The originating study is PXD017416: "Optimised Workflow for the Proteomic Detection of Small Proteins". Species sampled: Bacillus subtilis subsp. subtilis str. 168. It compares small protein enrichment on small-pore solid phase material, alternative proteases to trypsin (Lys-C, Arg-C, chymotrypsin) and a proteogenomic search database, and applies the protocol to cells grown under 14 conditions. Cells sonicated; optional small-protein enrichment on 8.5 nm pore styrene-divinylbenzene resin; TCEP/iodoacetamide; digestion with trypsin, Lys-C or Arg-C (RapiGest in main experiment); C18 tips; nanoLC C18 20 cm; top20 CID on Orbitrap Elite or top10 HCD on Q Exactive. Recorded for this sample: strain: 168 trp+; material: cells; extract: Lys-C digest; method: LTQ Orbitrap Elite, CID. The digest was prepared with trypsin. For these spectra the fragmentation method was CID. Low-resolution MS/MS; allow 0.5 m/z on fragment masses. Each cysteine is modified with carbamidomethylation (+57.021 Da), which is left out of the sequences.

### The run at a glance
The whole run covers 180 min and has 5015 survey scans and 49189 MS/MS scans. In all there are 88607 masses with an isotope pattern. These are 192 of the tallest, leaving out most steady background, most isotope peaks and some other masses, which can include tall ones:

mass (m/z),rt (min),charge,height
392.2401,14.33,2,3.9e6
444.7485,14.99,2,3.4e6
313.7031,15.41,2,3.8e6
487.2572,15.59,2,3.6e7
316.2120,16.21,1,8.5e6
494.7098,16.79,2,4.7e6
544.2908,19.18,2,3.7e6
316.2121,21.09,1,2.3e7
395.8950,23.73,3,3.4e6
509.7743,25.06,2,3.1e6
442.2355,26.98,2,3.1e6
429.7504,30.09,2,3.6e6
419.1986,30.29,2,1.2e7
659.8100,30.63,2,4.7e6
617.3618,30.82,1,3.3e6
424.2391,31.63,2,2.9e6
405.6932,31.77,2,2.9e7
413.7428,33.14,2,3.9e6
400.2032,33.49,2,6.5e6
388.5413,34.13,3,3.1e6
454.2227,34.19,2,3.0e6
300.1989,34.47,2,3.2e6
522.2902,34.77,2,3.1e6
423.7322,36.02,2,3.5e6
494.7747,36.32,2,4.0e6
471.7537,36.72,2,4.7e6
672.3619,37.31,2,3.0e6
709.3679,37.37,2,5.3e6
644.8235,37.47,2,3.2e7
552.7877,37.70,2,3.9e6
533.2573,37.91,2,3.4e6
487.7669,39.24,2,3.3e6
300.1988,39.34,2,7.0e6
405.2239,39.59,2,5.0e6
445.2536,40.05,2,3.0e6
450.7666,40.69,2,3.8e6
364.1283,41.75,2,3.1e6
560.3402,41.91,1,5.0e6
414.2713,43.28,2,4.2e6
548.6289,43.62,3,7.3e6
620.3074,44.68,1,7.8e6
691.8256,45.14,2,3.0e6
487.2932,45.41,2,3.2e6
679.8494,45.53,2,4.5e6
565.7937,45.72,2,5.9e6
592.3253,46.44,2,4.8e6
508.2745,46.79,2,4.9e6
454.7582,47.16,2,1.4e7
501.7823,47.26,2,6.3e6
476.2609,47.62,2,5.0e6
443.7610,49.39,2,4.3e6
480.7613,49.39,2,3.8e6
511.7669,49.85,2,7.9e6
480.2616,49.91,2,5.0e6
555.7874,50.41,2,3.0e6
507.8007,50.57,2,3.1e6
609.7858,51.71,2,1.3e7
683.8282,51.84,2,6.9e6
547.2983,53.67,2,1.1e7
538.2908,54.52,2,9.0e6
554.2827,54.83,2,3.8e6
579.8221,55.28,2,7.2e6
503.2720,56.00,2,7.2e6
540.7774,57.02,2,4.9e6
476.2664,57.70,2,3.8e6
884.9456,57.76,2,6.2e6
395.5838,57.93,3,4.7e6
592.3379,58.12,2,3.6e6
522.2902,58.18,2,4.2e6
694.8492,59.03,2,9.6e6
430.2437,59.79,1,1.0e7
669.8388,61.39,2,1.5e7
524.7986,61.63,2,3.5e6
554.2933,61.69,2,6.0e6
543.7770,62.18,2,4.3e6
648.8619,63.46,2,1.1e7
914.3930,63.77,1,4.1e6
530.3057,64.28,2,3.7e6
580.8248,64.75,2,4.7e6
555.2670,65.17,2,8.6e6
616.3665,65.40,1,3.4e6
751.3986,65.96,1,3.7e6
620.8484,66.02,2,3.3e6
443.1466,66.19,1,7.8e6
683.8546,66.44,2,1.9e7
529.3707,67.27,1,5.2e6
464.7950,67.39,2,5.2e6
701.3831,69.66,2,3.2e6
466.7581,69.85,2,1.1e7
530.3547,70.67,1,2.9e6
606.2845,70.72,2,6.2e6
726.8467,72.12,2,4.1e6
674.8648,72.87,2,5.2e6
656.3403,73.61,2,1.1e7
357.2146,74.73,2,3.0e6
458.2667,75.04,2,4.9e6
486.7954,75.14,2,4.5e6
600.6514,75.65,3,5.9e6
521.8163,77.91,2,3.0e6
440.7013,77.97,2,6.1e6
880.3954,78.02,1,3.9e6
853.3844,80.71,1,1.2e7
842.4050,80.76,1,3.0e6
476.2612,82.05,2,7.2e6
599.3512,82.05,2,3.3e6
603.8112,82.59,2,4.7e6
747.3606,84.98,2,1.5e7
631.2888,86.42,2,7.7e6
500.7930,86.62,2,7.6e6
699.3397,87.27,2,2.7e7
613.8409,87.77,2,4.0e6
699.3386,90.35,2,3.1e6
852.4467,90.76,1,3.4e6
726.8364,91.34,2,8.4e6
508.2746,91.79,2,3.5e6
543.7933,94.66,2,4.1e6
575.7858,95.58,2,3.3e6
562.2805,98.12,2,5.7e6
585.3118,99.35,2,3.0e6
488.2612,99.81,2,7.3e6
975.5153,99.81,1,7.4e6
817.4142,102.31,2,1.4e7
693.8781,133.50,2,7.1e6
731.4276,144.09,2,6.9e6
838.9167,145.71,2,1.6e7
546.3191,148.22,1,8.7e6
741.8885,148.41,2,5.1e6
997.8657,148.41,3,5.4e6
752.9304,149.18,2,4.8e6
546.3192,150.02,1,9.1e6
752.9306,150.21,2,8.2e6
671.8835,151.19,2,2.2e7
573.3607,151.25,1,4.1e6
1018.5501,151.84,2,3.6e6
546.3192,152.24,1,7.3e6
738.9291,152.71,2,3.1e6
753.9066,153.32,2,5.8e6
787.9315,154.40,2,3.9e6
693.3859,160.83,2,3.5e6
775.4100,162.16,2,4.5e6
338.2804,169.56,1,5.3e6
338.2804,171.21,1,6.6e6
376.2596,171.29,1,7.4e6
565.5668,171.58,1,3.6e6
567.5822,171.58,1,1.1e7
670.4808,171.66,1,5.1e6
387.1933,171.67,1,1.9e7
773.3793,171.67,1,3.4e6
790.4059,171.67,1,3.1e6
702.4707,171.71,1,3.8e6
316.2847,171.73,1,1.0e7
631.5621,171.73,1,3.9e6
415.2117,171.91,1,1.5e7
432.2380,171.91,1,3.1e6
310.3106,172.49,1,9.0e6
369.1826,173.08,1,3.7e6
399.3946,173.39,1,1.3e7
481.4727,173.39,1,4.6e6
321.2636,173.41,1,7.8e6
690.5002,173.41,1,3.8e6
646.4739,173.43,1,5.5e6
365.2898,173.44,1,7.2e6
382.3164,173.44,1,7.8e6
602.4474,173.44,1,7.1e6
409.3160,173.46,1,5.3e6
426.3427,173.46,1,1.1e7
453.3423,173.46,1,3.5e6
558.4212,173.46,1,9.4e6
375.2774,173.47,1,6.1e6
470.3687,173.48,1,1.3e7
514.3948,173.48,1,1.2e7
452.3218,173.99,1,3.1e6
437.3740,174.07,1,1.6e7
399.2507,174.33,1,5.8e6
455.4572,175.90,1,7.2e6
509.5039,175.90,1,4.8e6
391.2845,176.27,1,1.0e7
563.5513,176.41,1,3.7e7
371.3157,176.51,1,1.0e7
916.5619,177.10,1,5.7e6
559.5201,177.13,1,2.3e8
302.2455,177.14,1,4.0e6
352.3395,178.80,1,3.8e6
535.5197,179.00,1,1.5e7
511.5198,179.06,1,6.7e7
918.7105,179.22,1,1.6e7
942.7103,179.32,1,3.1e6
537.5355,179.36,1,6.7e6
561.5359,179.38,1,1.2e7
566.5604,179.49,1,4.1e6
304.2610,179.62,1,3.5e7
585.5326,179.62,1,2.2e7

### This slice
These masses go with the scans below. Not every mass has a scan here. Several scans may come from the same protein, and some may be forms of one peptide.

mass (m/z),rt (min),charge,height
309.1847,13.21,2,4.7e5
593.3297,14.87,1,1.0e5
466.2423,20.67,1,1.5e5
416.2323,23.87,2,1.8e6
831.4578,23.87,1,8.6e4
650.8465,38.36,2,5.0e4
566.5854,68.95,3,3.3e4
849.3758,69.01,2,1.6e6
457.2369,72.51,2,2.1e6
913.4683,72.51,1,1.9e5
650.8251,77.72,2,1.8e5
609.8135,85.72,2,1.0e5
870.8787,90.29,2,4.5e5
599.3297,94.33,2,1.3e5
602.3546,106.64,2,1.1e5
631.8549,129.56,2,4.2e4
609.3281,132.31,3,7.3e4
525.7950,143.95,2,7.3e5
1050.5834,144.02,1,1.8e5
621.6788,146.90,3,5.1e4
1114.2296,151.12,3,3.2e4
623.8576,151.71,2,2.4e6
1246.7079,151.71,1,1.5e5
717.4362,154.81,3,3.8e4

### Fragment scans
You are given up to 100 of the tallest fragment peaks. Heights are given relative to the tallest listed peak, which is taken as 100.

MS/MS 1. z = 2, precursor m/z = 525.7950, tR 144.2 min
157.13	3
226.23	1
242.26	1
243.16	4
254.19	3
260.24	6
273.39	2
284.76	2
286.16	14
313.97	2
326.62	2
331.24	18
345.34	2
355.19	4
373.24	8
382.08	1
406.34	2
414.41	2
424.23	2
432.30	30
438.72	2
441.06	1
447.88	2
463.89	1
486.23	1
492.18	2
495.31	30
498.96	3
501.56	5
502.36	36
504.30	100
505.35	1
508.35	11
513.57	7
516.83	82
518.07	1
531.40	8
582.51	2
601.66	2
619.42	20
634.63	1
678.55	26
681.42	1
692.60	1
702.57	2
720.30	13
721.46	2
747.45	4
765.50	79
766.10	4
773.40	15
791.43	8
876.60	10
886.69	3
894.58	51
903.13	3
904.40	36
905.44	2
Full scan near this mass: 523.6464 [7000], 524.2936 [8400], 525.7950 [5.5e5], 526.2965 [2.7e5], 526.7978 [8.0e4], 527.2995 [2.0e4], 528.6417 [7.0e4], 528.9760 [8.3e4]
Interpretation: (+43.01)-LESFVTALK, probability 90%
Fragment assignments:
260.24  y2
331.24  y3
432.30  y4
531.40  y5
678.55  y6
765.50  y7
894.58  y8
157.13  b1
286.16  b2
373.24  b3
619.42  b5
720.30  b6
791.43  b7
904.40  b8
243.16  y2-NH3
747.45  y7-H2O
355.19  b3-H2O
502.36  b4-H2O
773.40  b7-H2O
345.34  a3
876.60  y8-H2O or a8
516.83  p-H2O++
721.46  b6 M+1
905.44  b8 M+1

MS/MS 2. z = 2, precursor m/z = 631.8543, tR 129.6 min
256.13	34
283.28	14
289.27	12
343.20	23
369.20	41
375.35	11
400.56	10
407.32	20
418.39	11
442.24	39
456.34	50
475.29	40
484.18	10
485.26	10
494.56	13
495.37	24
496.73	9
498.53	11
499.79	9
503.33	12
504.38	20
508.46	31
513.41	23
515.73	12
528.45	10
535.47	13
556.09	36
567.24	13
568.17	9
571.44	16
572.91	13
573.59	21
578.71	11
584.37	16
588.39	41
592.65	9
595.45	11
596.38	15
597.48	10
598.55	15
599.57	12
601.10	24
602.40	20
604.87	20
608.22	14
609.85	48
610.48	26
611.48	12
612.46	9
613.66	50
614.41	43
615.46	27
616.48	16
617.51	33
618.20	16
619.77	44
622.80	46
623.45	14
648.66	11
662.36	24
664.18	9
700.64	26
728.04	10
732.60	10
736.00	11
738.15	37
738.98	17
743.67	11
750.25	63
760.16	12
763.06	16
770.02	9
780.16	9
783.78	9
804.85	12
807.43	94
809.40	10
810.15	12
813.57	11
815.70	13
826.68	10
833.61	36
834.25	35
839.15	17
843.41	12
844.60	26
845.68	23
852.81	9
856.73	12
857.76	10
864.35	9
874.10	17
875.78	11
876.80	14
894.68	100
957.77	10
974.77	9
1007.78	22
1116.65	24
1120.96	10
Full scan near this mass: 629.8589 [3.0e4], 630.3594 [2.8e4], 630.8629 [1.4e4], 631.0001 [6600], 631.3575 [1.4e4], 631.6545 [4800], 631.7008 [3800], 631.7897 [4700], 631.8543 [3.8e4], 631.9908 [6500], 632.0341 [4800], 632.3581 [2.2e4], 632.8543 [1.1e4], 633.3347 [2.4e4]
Interpretation: (+43.01)-VLISGIETM(+15.99)IK, probability 85%
Fragment assignments:
407.32  y3
508.46  y4
750.25  y6
807.43  y7
894.68  y8
256.13  b2
369.20  b3
456.34  b4
513.41  b5
1116.65  b10
495.37  b5-H2O or y9-H2O++
622.80  p-H2O++

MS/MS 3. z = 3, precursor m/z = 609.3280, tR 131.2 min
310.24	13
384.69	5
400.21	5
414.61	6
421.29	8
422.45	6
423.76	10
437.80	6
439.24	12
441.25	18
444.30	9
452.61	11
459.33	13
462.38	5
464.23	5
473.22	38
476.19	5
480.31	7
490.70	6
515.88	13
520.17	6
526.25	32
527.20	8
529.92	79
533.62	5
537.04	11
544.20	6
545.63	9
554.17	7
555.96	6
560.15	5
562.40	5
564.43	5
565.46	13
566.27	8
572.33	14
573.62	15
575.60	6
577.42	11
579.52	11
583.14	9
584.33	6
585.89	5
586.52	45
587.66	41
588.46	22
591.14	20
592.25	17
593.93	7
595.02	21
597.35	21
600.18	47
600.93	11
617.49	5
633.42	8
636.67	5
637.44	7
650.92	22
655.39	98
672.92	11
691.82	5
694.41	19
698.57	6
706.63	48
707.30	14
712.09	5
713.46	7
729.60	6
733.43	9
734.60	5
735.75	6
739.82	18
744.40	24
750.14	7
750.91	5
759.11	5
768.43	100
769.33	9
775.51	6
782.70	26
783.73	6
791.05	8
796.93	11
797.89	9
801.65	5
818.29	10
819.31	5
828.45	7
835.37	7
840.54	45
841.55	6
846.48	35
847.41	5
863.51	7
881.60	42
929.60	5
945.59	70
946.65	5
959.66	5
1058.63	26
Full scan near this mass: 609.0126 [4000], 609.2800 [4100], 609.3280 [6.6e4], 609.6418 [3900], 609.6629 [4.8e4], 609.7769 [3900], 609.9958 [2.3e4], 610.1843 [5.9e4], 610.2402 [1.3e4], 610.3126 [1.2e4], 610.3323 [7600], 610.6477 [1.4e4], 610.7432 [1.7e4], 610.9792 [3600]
Interpretation: AVVRDFSAVLLESEYK, probability 99%
Fragment assignments:
310.24  y2
439.24  y3
526.25  y4
655.39  y5
768.43  y6
881.60  y7
441.25  y7++
775.51  b7
846.48  b8
423.76  b8++
945.59  b9
473.22  b9++
1058.63  b10
529.92  b10++
586.52  b11++
650.92  b12++
694.41  b13++
840.54  b15++
421.29  y3-H2O
863.51  y7-H2O
577.42  b11-H2O++
527.20  y4 M+1
769.33  y6 M+1
847.41  b8 M+1
946.65  b9 M+1

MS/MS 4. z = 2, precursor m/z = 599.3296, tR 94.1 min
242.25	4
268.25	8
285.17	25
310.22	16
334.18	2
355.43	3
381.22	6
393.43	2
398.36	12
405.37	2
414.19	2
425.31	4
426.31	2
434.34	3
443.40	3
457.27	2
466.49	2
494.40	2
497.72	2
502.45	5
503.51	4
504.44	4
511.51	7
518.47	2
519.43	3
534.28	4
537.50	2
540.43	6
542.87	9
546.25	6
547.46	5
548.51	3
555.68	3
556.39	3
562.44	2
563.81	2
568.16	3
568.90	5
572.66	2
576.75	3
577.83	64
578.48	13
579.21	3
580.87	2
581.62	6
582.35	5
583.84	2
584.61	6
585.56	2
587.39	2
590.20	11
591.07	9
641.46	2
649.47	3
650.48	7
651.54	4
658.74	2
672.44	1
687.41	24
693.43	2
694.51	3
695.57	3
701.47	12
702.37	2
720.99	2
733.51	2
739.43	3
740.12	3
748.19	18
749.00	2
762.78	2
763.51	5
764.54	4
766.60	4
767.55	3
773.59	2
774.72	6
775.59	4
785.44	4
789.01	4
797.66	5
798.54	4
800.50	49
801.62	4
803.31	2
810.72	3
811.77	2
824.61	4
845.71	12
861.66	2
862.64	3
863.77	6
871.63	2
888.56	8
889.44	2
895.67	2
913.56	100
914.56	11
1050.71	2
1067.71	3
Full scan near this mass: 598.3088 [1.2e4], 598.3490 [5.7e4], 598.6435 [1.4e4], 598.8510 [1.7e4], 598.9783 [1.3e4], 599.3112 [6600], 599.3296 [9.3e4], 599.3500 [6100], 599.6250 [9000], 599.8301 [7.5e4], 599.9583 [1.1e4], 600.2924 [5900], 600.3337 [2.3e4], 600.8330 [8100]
Interpretation: IK(+43.01)IIFDDYK, probability 90%
Fragment assignments:
310.22  y2
425.31  y3
687.41  y5
800.50  y6
913.56  y7
542.87  y8++
285.17  b2
398.36  b3
511.51  b4
773.59  b6
888.56  b7
1067.71  y8-NH3
268.25  b2-NH3
494.40  b4-NH3
871.63  b7-NH3
590.20  p-H2O++
426.31  y3 M+1
801.62  y6 M+1
889.44  b7 M+1
914.56  y7 M+1

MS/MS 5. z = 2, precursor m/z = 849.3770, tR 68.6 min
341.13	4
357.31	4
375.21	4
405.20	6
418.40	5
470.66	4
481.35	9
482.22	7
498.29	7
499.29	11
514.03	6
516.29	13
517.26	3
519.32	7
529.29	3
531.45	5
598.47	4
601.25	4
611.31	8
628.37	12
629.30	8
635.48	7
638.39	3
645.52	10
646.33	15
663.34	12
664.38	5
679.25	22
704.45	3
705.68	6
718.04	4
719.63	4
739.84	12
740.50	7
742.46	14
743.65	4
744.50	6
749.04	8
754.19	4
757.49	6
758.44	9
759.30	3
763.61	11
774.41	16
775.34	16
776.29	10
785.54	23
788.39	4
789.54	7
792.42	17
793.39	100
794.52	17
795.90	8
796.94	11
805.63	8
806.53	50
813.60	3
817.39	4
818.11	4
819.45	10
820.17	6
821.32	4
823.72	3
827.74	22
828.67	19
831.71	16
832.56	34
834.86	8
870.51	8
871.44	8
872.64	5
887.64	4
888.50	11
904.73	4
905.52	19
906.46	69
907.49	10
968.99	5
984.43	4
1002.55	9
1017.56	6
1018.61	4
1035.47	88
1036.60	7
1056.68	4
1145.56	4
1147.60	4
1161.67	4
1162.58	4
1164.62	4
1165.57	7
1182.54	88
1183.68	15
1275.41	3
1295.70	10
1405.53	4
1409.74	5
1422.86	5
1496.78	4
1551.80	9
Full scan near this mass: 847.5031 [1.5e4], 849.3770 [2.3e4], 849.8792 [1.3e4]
Interpretation: SNSNLFEINCNEEK, probability 99%
Fragment assignments:
405.20  y3
519.32  y4
679.25  y5
793.39  y6
906.46  y7
1035.47  y8
1182.54  y9
1295.70  y10
1409.74  y11
1496.78  y12
749.04  y12++
516.29  b5
663.34  b6
792.42  b7
905.52  b8
1551.80  b13
1017.56  y8-H2O
1164.62  y9-H2O
1165.57  y9-NH3
739.84  y12-H2O++
796.94  y13-H2O++
498.29  b5-H2O
499.29  b5-NH3
646.33  b6-NH3
774.41  b7-H2O
888.50  b8-NH3
1002.55  b9-NH3
1405.53  b12-NH3
375.21  a4
775.34  b7-NH3 or y6-H2O
517.26  b5 M+1
664.38  b6 M+1
794.52  y6 M+1
907.49  y7 M+1
1018.61  y8-H2O M+1
1036.60  y8 M+1
1183.68  y9 M+1

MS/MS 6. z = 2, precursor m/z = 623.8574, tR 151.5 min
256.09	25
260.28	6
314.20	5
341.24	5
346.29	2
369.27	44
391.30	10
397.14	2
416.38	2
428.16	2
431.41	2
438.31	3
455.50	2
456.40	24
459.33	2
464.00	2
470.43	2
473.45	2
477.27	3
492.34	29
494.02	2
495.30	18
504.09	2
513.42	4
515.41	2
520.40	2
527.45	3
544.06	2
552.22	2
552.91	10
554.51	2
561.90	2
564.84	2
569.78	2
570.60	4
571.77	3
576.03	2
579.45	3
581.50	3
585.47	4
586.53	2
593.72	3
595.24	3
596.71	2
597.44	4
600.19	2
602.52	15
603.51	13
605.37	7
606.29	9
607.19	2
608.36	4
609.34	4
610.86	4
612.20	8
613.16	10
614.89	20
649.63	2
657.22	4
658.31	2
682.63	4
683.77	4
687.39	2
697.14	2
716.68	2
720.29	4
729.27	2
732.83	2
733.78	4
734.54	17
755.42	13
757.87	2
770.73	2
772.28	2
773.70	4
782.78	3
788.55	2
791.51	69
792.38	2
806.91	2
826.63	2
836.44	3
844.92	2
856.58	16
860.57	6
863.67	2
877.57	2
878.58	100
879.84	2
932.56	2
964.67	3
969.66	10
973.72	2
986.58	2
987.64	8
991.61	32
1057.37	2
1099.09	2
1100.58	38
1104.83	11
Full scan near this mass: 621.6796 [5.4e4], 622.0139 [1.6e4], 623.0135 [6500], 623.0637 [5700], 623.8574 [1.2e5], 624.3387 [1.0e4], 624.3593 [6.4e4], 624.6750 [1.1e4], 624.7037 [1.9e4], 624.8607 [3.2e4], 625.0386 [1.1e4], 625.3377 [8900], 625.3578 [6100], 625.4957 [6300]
Against scan 2, the neutral mass is about 15.99 Da lighter. Recurring here: scan 2's b2, b3, b4 and b5. Shifted by that mass: scan 2's b10 to 1100.58, y3 to 391.30, y4 to 492.34, y6 to 734.54, y7 to 791.51.
Interpretation: (+43.01)-VLISGIETMIK, probability 90%
Fragment assignments:
260.28  y2
391.30  y3
492.34  y4
734.54  y6
791.51  y7
878.58  y8
991.61  y9
1104.83  y10
552.91  y10++
256.09  b2
369.27  b3
456.40  b4
513.42  b5
755.42  b7
856.58  b8
987.64  b9
1100.58  b10
860.57  y8-H2O
438.31  b4-H2O
495.30  b5-H2O
608.36  b6-H2O
969.66  b9-H2O
341.24  a3
614.89  p-H2O++
792.38  y7 M+1

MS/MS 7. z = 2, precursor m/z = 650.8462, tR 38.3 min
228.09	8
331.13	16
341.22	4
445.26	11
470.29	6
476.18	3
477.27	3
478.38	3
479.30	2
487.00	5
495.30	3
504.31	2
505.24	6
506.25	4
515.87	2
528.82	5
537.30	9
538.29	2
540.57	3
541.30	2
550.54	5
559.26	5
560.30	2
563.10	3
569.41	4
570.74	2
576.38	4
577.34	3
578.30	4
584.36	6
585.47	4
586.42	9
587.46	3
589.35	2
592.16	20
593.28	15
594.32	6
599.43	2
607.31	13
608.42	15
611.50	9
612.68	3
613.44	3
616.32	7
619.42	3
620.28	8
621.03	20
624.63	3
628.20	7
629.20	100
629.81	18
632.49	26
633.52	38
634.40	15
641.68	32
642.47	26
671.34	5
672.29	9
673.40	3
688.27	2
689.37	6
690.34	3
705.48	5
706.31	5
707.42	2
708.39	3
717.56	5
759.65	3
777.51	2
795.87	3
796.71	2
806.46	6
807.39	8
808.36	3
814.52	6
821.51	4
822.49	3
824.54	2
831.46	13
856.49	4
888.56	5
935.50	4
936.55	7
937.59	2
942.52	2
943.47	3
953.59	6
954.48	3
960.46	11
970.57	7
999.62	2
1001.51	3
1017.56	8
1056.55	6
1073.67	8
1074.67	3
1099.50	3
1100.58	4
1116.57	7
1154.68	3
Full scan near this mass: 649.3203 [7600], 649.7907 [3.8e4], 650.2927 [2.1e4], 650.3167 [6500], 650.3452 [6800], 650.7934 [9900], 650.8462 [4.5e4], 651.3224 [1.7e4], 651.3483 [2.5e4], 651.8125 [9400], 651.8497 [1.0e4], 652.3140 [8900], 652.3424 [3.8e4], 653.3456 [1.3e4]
Interpretation: LNLENTK(+43.01)NPSK, probability 90%
Fragment assignments:
331.13  y3
445.26  y4
616.32  y5
831.46  y7
960.46  y8
537.30  y9++
228.09  b2
341.22  b3
470.29  b4
584.36  b5
856.49  b7
970.57  b8
1154.68  b10
943.47  y8-NH3
1056.55  y9-NH3
641.68  p-H2O++

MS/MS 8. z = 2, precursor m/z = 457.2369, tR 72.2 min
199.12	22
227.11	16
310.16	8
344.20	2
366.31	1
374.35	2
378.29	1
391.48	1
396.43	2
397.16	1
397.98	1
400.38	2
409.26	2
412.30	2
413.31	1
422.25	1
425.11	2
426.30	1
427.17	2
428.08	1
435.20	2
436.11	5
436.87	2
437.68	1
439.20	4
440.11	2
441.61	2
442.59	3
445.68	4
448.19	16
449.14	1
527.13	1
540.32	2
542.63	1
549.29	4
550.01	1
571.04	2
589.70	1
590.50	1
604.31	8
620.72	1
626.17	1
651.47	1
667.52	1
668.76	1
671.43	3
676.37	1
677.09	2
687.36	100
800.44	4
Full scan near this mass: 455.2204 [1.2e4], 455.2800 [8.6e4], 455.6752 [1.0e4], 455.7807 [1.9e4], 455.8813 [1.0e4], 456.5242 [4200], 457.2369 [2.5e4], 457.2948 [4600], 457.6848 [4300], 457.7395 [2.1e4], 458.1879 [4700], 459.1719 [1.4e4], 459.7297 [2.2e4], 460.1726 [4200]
Against scan 4, this peptide measures about 284.19 Da lighter. The peaks in common include that scan's y2, y5 and y6. Shifted by that mass: scan 4's b4 to 227.11 (b2 here), b7 to 604.31 (b5 here).
Interpretation: IIFDDYK, probability 98%
Fragment assignments:
310.16  y2
540.32  y4
687.36  y5
800.44  y6
227.11  b2
604.31  b5
199.12  a2
448.19  p-H2O++

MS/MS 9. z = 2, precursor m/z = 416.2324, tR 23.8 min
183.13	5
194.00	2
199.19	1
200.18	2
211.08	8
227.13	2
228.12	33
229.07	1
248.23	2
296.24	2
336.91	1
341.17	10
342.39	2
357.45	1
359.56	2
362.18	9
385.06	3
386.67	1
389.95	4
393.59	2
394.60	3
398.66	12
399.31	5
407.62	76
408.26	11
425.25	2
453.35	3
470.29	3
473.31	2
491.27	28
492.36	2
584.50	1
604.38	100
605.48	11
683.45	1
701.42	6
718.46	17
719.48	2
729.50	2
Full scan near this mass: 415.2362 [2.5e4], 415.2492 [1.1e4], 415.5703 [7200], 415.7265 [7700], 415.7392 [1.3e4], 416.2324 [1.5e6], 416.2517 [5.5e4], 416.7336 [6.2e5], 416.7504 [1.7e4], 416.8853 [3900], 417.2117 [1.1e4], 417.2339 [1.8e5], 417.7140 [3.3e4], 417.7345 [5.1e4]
Compared with scan 7, the neutral mass is about 469.23 Da lighter. Recurring here: that scan's b2, b3 and b4. Shifted by that mass: that scan's y7 to 362.18 (y3 here), y8 to 491.27 (y4 here).
Interpretation: LNLENTK, probability 99%
Fragment assignments:
248.23  y2
362.18  y3
491.27  y4
604.38  y5
718.46  y6
228.12  b2
341.17  b3
470.29  b4
701.42  y6-NH3
211.08  b2-NH3
453.35  b4-NH3
200.18  a2
407.62  p-H2O++
492.36  y4 M+1
605.48  y5 M+1
719.48  y6 M+1

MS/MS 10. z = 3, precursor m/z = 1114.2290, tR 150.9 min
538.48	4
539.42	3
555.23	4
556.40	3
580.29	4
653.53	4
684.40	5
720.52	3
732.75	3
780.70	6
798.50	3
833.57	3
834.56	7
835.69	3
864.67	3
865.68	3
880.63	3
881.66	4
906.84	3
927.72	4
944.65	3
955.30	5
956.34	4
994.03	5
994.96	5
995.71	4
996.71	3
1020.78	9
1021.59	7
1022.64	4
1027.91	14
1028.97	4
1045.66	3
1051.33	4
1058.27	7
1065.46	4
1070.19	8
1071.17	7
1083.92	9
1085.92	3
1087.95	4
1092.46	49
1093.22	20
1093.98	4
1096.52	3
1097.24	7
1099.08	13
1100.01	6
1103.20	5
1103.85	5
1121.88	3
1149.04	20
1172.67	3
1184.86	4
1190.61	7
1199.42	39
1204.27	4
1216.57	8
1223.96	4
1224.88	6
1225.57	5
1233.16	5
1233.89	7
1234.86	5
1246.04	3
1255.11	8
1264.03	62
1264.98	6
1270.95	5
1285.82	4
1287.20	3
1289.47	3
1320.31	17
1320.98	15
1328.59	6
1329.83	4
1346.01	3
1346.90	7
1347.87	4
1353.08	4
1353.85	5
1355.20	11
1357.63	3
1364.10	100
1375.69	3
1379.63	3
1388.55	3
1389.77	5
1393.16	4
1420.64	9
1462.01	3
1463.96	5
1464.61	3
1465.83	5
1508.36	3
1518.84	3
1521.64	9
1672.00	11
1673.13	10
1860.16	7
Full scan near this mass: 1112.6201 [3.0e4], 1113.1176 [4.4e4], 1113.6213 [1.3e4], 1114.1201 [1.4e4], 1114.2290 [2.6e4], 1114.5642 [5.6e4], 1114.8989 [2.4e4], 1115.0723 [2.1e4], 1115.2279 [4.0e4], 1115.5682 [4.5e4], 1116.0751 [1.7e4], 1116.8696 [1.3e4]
Interpretation: GNQDSISLETIEPFLFLSIDQENGNYRIK, probability 90%
Fragment assignments:
1027.91  y17++
1092.46  y18++
1149.04  y19++
1199.42  y20++
1264.03  y21++
1320.31  y22++
1364.10  y23++
1420.64  y24++
1521.64  y26++
1255.11  y21-NH3++ or y21-H2O++

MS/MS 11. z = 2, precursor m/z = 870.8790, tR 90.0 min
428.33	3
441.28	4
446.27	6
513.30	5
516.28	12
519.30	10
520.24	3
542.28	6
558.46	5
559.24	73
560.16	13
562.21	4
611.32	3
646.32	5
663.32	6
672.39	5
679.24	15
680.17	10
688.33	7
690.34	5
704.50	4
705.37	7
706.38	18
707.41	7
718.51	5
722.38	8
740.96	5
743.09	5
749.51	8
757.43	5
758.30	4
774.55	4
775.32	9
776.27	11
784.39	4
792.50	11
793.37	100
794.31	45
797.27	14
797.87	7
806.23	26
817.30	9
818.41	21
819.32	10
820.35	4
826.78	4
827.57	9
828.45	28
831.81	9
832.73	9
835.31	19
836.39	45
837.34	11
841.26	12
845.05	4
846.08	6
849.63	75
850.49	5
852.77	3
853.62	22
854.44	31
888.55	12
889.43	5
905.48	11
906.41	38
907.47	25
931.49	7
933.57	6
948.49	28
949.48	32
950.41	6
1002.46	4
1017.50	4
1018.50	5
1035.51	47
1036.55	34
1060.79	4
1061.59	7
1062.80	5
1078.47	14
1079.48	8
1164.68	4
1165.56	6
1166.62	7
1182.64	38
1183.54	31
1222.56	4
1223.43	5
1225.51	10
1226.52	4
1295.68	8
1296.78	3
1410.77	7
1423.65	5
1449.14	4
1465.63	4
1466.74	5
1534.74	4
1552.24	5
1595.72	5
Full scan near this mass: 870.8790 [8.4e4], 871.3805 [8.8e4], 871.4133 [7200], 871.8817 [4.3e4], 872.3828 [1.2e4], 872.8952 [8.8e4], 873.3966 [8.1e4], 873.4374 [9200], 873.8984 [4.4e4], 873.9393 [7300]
Compared with scan 5, this peptide measures about 43.00 Da heavier. Recurring here: that scan's y4, y5, y6, y7, y8, y9 and y10. Moved by the same mass: that scan's b5 to 559.24, b6 to 706.38, b7 to 835.31, b8 to 948.49.
Interpretation: (+43.01)-SNSNLFEINCNEEK, probability 85%
Fragment assignments:
519.30  y4
679.24  y5
793.37  y6
906.41  y7
1035.51  y8
1182.64  y9
1295.68  y10
705.37  y11++
806.23  y13++
446.27  b4
559.24  b5
706.38  b6
835.31  b7
948.49  b8
1222.56  b10
1465.63  b12
775.32  y6-H2O
776.27  y6-NH3
1017.50  y8-H2O
1018.50  y8-NH3
1165.56  y9-NH3
428.33  b4-H2O
542.28  b5-NH3
688.33  b6-H2O
817.30  b7-H2O
818.41  b7-NH3
931.49  b8-NH3
520.24  y4 M+1
560.16  b5 M+1
707.41  b6 M+1
794.31  y6 M+1
819.32  b7-NH3 M+1
907.47  y7 M+1
1036.55  y8 M+1
1183.54  y9 M+1
1296.78  y10 M+1

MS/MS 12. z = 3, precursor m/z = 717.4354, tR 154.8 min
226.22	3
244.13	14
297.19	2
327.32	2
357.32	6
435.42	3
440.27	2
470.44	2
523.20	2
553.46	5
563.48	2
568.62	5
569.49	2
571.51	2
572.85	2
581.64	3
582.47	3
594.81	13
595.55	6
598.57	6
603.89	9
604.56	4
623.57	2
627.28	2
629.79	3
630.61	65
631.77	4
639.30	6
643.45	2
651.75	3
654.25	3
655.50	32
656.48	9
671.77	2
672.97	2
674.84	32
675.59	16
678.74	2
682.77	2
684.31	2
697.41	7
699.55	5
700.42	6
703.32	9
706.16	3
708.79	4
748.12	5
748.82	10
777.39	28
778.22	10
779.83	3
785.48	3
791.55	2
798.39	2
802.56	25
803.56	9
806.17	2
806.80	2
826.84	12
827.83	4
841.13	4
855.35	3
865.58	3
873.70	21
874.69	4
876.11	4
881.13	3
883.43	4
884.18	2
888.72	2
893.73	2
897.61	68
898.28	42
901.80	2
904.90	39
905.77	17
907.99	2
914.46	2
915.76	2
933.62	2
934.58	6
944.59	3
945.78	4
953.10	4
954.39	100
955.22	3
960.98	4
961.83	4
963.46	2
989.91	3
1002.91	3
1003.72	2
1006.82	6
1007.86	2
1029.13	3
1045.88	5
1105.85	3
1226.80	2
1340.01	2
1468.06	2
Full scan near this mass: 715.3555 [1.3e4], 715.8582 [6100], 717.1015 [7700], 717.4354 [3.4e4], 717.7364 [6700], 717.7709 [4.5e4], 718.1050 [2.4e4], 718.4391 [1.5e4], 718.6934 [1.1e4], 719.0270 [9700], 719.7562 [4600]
Interpretation: (+43.01)-VLALKPDLIVTAAFGQILPK, probability 85%
Fragment assignments:
244.13  y2
357.32  y3
470.44  y4
598.57  y5
655.50  y6
802.56  y7
873.70  y8
944.59  y9
327.32  b3
440.27  b4
893.73  b8
1006.82  b9
1105.85  b10
553.46  b10++
603.89  b11++
674.84  b13++
748.82  b14++
777.39  b15++
841.13  b16++
897.61  b17++
954.39  b18++
226.22  y2-H2O
785.48  y7-NH3
594.81  b11-H2O++
630.61  b12-H2O++
656.48  y6 M+1
803.56  y7 M+1
874.69  y8 M+1
1007.86  b9 M+1

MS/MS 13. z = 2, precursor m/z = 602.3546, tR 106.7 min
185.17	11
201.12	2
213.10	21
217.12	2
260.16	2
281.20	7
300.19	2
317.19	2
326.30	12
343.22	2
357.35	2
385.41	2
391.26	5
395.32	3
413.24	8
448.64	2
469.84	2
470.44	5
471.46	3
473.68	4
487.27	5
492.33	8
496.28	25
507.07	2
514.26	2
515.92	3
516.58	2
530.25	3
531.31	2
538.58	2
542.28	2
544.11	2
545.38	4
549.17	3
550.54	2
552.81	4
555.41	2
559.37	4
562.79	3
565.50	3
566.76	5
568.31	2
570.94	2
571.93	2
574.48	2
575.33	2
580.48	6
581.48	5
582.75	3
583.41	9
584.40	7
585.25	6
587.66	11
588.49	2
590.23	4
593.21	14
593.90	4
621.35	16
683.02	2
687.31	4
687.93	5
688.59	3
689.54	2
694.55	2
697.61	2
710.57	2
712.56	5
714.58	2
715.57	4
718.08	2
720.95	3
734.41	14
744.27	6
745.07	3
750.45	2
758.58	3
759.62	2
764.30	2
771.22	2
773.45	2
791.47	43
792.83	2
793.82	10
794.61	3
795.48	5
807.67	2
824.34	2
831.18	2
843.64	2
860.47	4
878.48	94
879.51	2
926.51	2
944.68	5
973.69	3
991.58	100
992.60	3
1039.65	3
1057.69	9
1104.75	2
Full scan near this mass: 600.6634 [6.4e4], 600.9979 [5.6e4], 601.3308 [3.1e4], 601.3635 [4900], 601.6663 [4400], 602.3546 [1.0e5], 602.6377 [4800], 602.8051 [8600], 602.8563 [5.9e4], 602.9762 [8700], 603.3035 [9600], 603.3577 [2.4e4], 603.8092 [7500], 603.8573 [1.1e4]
Relative to scan 6, this peptide measures about 43.01 Da lighter. The peaks in common include scan 6's y2, y3, y4, y6, y7, y8 and y9. Shifted by that mass: scan 6's b2 to 213.10, b3 to 326.30, b4 to 413.24, b5 to 470.44, b7 to 712.56.
Interpretation: VLISGIETMIK, probability 99%
Fragment assignments:
260.16  y2
391.26  y3
492.33  y4
621.35  y5
734.41  y6
791.47  y7
878.48  y8
991.58  y9
496.28  y9++
213.10  b2
326.30  b3
413.24  b4
470.44  b5
583.41  b6
712.56  b7
944.68  b9
1057.69  b10
860.47  y8-H2O
395.32  b4-H2O
565.50  b6-H2O
795.48  b8-H2O
1039.65  b10-H2O
185.17  a2
555.41  a6
593.21  p-H2O++
879.51  y8 M+1
992.60  y9 M+1

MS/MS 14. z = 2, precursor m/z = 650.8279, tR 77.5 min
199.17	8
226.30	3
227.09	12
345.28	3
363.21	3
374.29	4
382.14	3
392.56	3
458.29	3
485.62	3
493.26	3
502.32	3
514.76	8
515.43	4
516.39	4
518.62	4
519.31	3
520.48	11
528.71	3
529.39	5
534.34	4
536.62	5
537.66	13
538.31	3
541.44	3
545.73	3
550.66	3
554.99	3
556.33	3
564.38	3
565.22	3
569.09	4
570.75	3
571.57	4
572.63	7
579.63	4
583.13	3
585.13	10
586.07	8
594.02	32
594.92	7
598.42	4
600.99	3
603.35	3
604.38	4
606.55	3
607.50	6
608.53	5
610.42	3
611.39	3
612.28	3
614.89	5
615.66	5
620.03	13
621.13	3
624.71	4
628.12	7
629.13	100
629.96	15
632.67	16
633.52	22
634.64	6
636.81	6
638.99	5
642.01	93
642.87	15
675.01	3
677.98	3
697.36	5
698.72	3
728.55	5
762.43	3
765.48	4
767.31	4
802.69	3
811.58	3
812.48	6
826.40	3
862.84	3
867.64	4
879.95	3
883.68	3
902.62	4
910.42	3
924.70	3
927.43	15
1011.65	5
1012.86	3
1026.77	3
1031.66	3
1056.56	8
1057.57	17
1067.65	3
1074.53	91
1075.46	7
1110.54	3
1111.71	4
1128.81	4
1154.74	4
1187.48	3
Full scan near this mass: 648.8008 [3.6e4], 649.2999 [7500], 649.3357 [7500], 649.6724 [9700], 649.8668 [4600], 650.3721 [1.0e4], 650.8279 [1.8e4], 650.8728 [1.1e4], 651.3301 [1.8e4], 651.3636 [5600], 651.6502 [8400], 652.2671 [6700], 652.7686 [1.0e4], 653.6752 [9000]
Relative to scan 8, the neutral mass is about 387.18 Da heavier. Shared peaks include scan 8's b2 and b5. Shifted by that mass: that scan's y2 to 697.36 (y5 here), y4 to 927.43 (y7 here), y5 to 1074.53 (y8 here).
Interpretation: IIFDDYK(+43.01)ESK, probability 85%
Fragment assignments:
363.21  y3
534.34  y4
697.36  y5
812.48  y6
927.43  y7
1074.53  y8
537.66  y8++
594.02  y9++
227.09  b2
374.29  b3
604.38  b5
767.31  b6
1067.65  b8
1056.56  y8-H2O
1057.57  y8-NH3
199.17  a2
642.01  p-H2O++
1075.46  y8 M+1

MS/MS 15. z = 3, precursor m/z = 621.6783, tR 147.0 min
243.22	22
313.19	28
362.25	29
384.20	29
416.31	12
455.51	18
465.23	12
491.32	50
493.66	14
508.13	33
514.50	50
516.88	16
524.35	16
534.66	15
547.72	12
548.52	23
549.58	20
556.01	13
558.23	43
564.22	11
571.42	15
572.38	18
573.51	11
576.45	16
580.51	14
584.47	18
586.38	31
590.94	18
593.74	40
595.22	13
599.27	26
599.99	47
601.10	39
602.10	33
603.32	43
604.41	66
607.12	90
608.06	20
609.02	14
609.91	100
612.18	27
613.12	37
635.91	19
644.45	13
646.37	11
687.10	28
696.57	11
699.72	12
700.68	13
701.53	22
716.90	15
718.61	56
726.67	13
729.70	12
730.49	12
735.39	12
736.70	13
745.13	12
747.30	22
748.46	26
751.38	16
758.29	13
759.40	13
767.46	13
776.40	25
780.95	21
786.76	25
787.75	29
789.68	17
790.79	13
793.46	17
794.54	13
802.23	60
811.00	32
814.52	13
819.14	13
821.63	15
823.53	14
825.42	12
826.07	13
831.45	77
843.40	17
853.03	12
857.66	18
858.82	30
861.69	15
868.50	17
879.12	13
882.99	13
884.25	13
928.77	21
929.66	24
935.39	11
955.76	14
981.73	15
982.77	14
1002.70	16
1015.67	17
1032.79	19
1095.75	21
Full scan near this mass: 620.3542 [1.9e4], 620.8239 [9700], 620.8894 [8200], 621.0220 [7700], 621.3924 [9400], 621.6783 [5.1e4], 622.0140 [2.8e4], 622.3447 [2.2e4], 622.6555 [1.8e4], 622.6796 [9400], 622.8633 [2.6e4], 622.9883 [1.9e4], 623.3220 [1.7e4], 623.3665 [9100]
Relative to scan 9, the neutral mass is about 1031.56 Da heavier. The peaks in common include scan 9's y3, y4, y5 and y6.
Interpretation: LESFVTALK(+43.01)LNLENTK, probability 90%
Fragment assignments:
362.25  y3
491.32  y4
604.41  y5
718.61  y6
831.45  y7
1002.70  y8
558.23  y9++
593.74  y10++
644.45  y11++
767.46  y13++
811.00  y14++
243.22  b2
576.45  b5
748.46  b7
516.88  b9++
687.10  b12++
858.82  b15++
814.52  y7-NH3

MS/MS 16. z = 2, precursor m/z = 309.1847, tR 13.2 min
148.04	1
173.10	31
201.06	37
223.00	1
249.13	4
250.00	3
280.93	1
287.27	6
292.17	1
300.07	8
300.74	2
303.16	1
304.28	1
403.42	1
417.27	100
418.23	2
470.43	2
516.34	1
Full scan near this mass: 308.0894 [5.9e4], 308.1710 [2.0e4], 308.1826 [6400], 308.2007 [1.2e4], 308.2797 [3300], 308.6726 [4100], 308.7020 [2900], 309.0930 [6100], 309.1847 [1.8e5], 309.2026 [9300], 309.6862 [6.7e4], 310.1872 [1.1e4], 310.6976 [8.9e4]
Interpretation: no reliable match

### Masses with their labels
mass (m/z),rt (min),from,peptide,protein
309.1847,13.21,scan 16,unknown,-
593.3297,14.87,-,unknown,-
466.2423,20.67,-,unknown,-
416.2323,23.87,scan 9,LNLENTK,wapI
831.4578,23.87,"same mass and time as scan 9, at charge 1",LNLENTK,wapI
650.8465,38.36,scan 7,LNLENTK(+43.01)NPSK,wapI
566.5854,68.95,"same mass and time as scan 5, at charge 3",SNSNLFEINCNEEK,wapI
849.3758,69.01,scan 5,SNSNLFEINCNEEK,wapI
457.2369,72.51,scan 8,IIFDDYK,wapI
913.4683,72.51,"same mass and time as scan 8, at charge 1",IIFDDYK,wapI
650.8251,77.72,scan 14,IIFDDYK(+43.01)ESK,wapI
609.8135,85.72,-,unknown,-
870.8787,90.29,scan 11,(+43.01)-SNSNLFEINCNEEK,wapI
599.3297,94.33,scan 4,IK(+43.01)IIFDDYK,wapI
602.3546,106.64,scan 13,VLISGIETMIK,wapI
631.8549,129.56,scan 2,(+43.01)-VLISGIETM(+15.99)IK,wapI
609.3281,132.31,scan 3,AVVRDFSAVLLESEYK,wapI
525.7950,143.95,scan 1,(+43.01)-LESFVTALK,wapI
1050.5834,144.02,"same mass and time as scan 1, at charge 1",(+43.01)-LESFVTALK,wapI
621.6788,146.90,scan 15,LESFVTALK(+43.01)LNLENTK,wapI
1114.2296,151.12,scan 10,GNQDSISLETIEPFLFLSIDQENGNYRIK,wapI
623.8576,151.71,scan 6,(+43.01)-VLISGIETMIK,wapI
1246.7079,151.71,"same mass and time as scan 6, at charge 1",(+43.01)-VLISGIETMIK,wapI
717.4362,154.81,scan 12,(+43.01)-VLALKPDLIVTAAFGQILPK,fmt

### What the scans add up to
- Scans 1, 2, 3, 4, 5, 6, 7, 8, 9, 10, 11, 13, 14 and 15: 11 peptides of Immunity protein WapI (wapI, Q07836). These scans cover residues 39-140 of its 142 residues.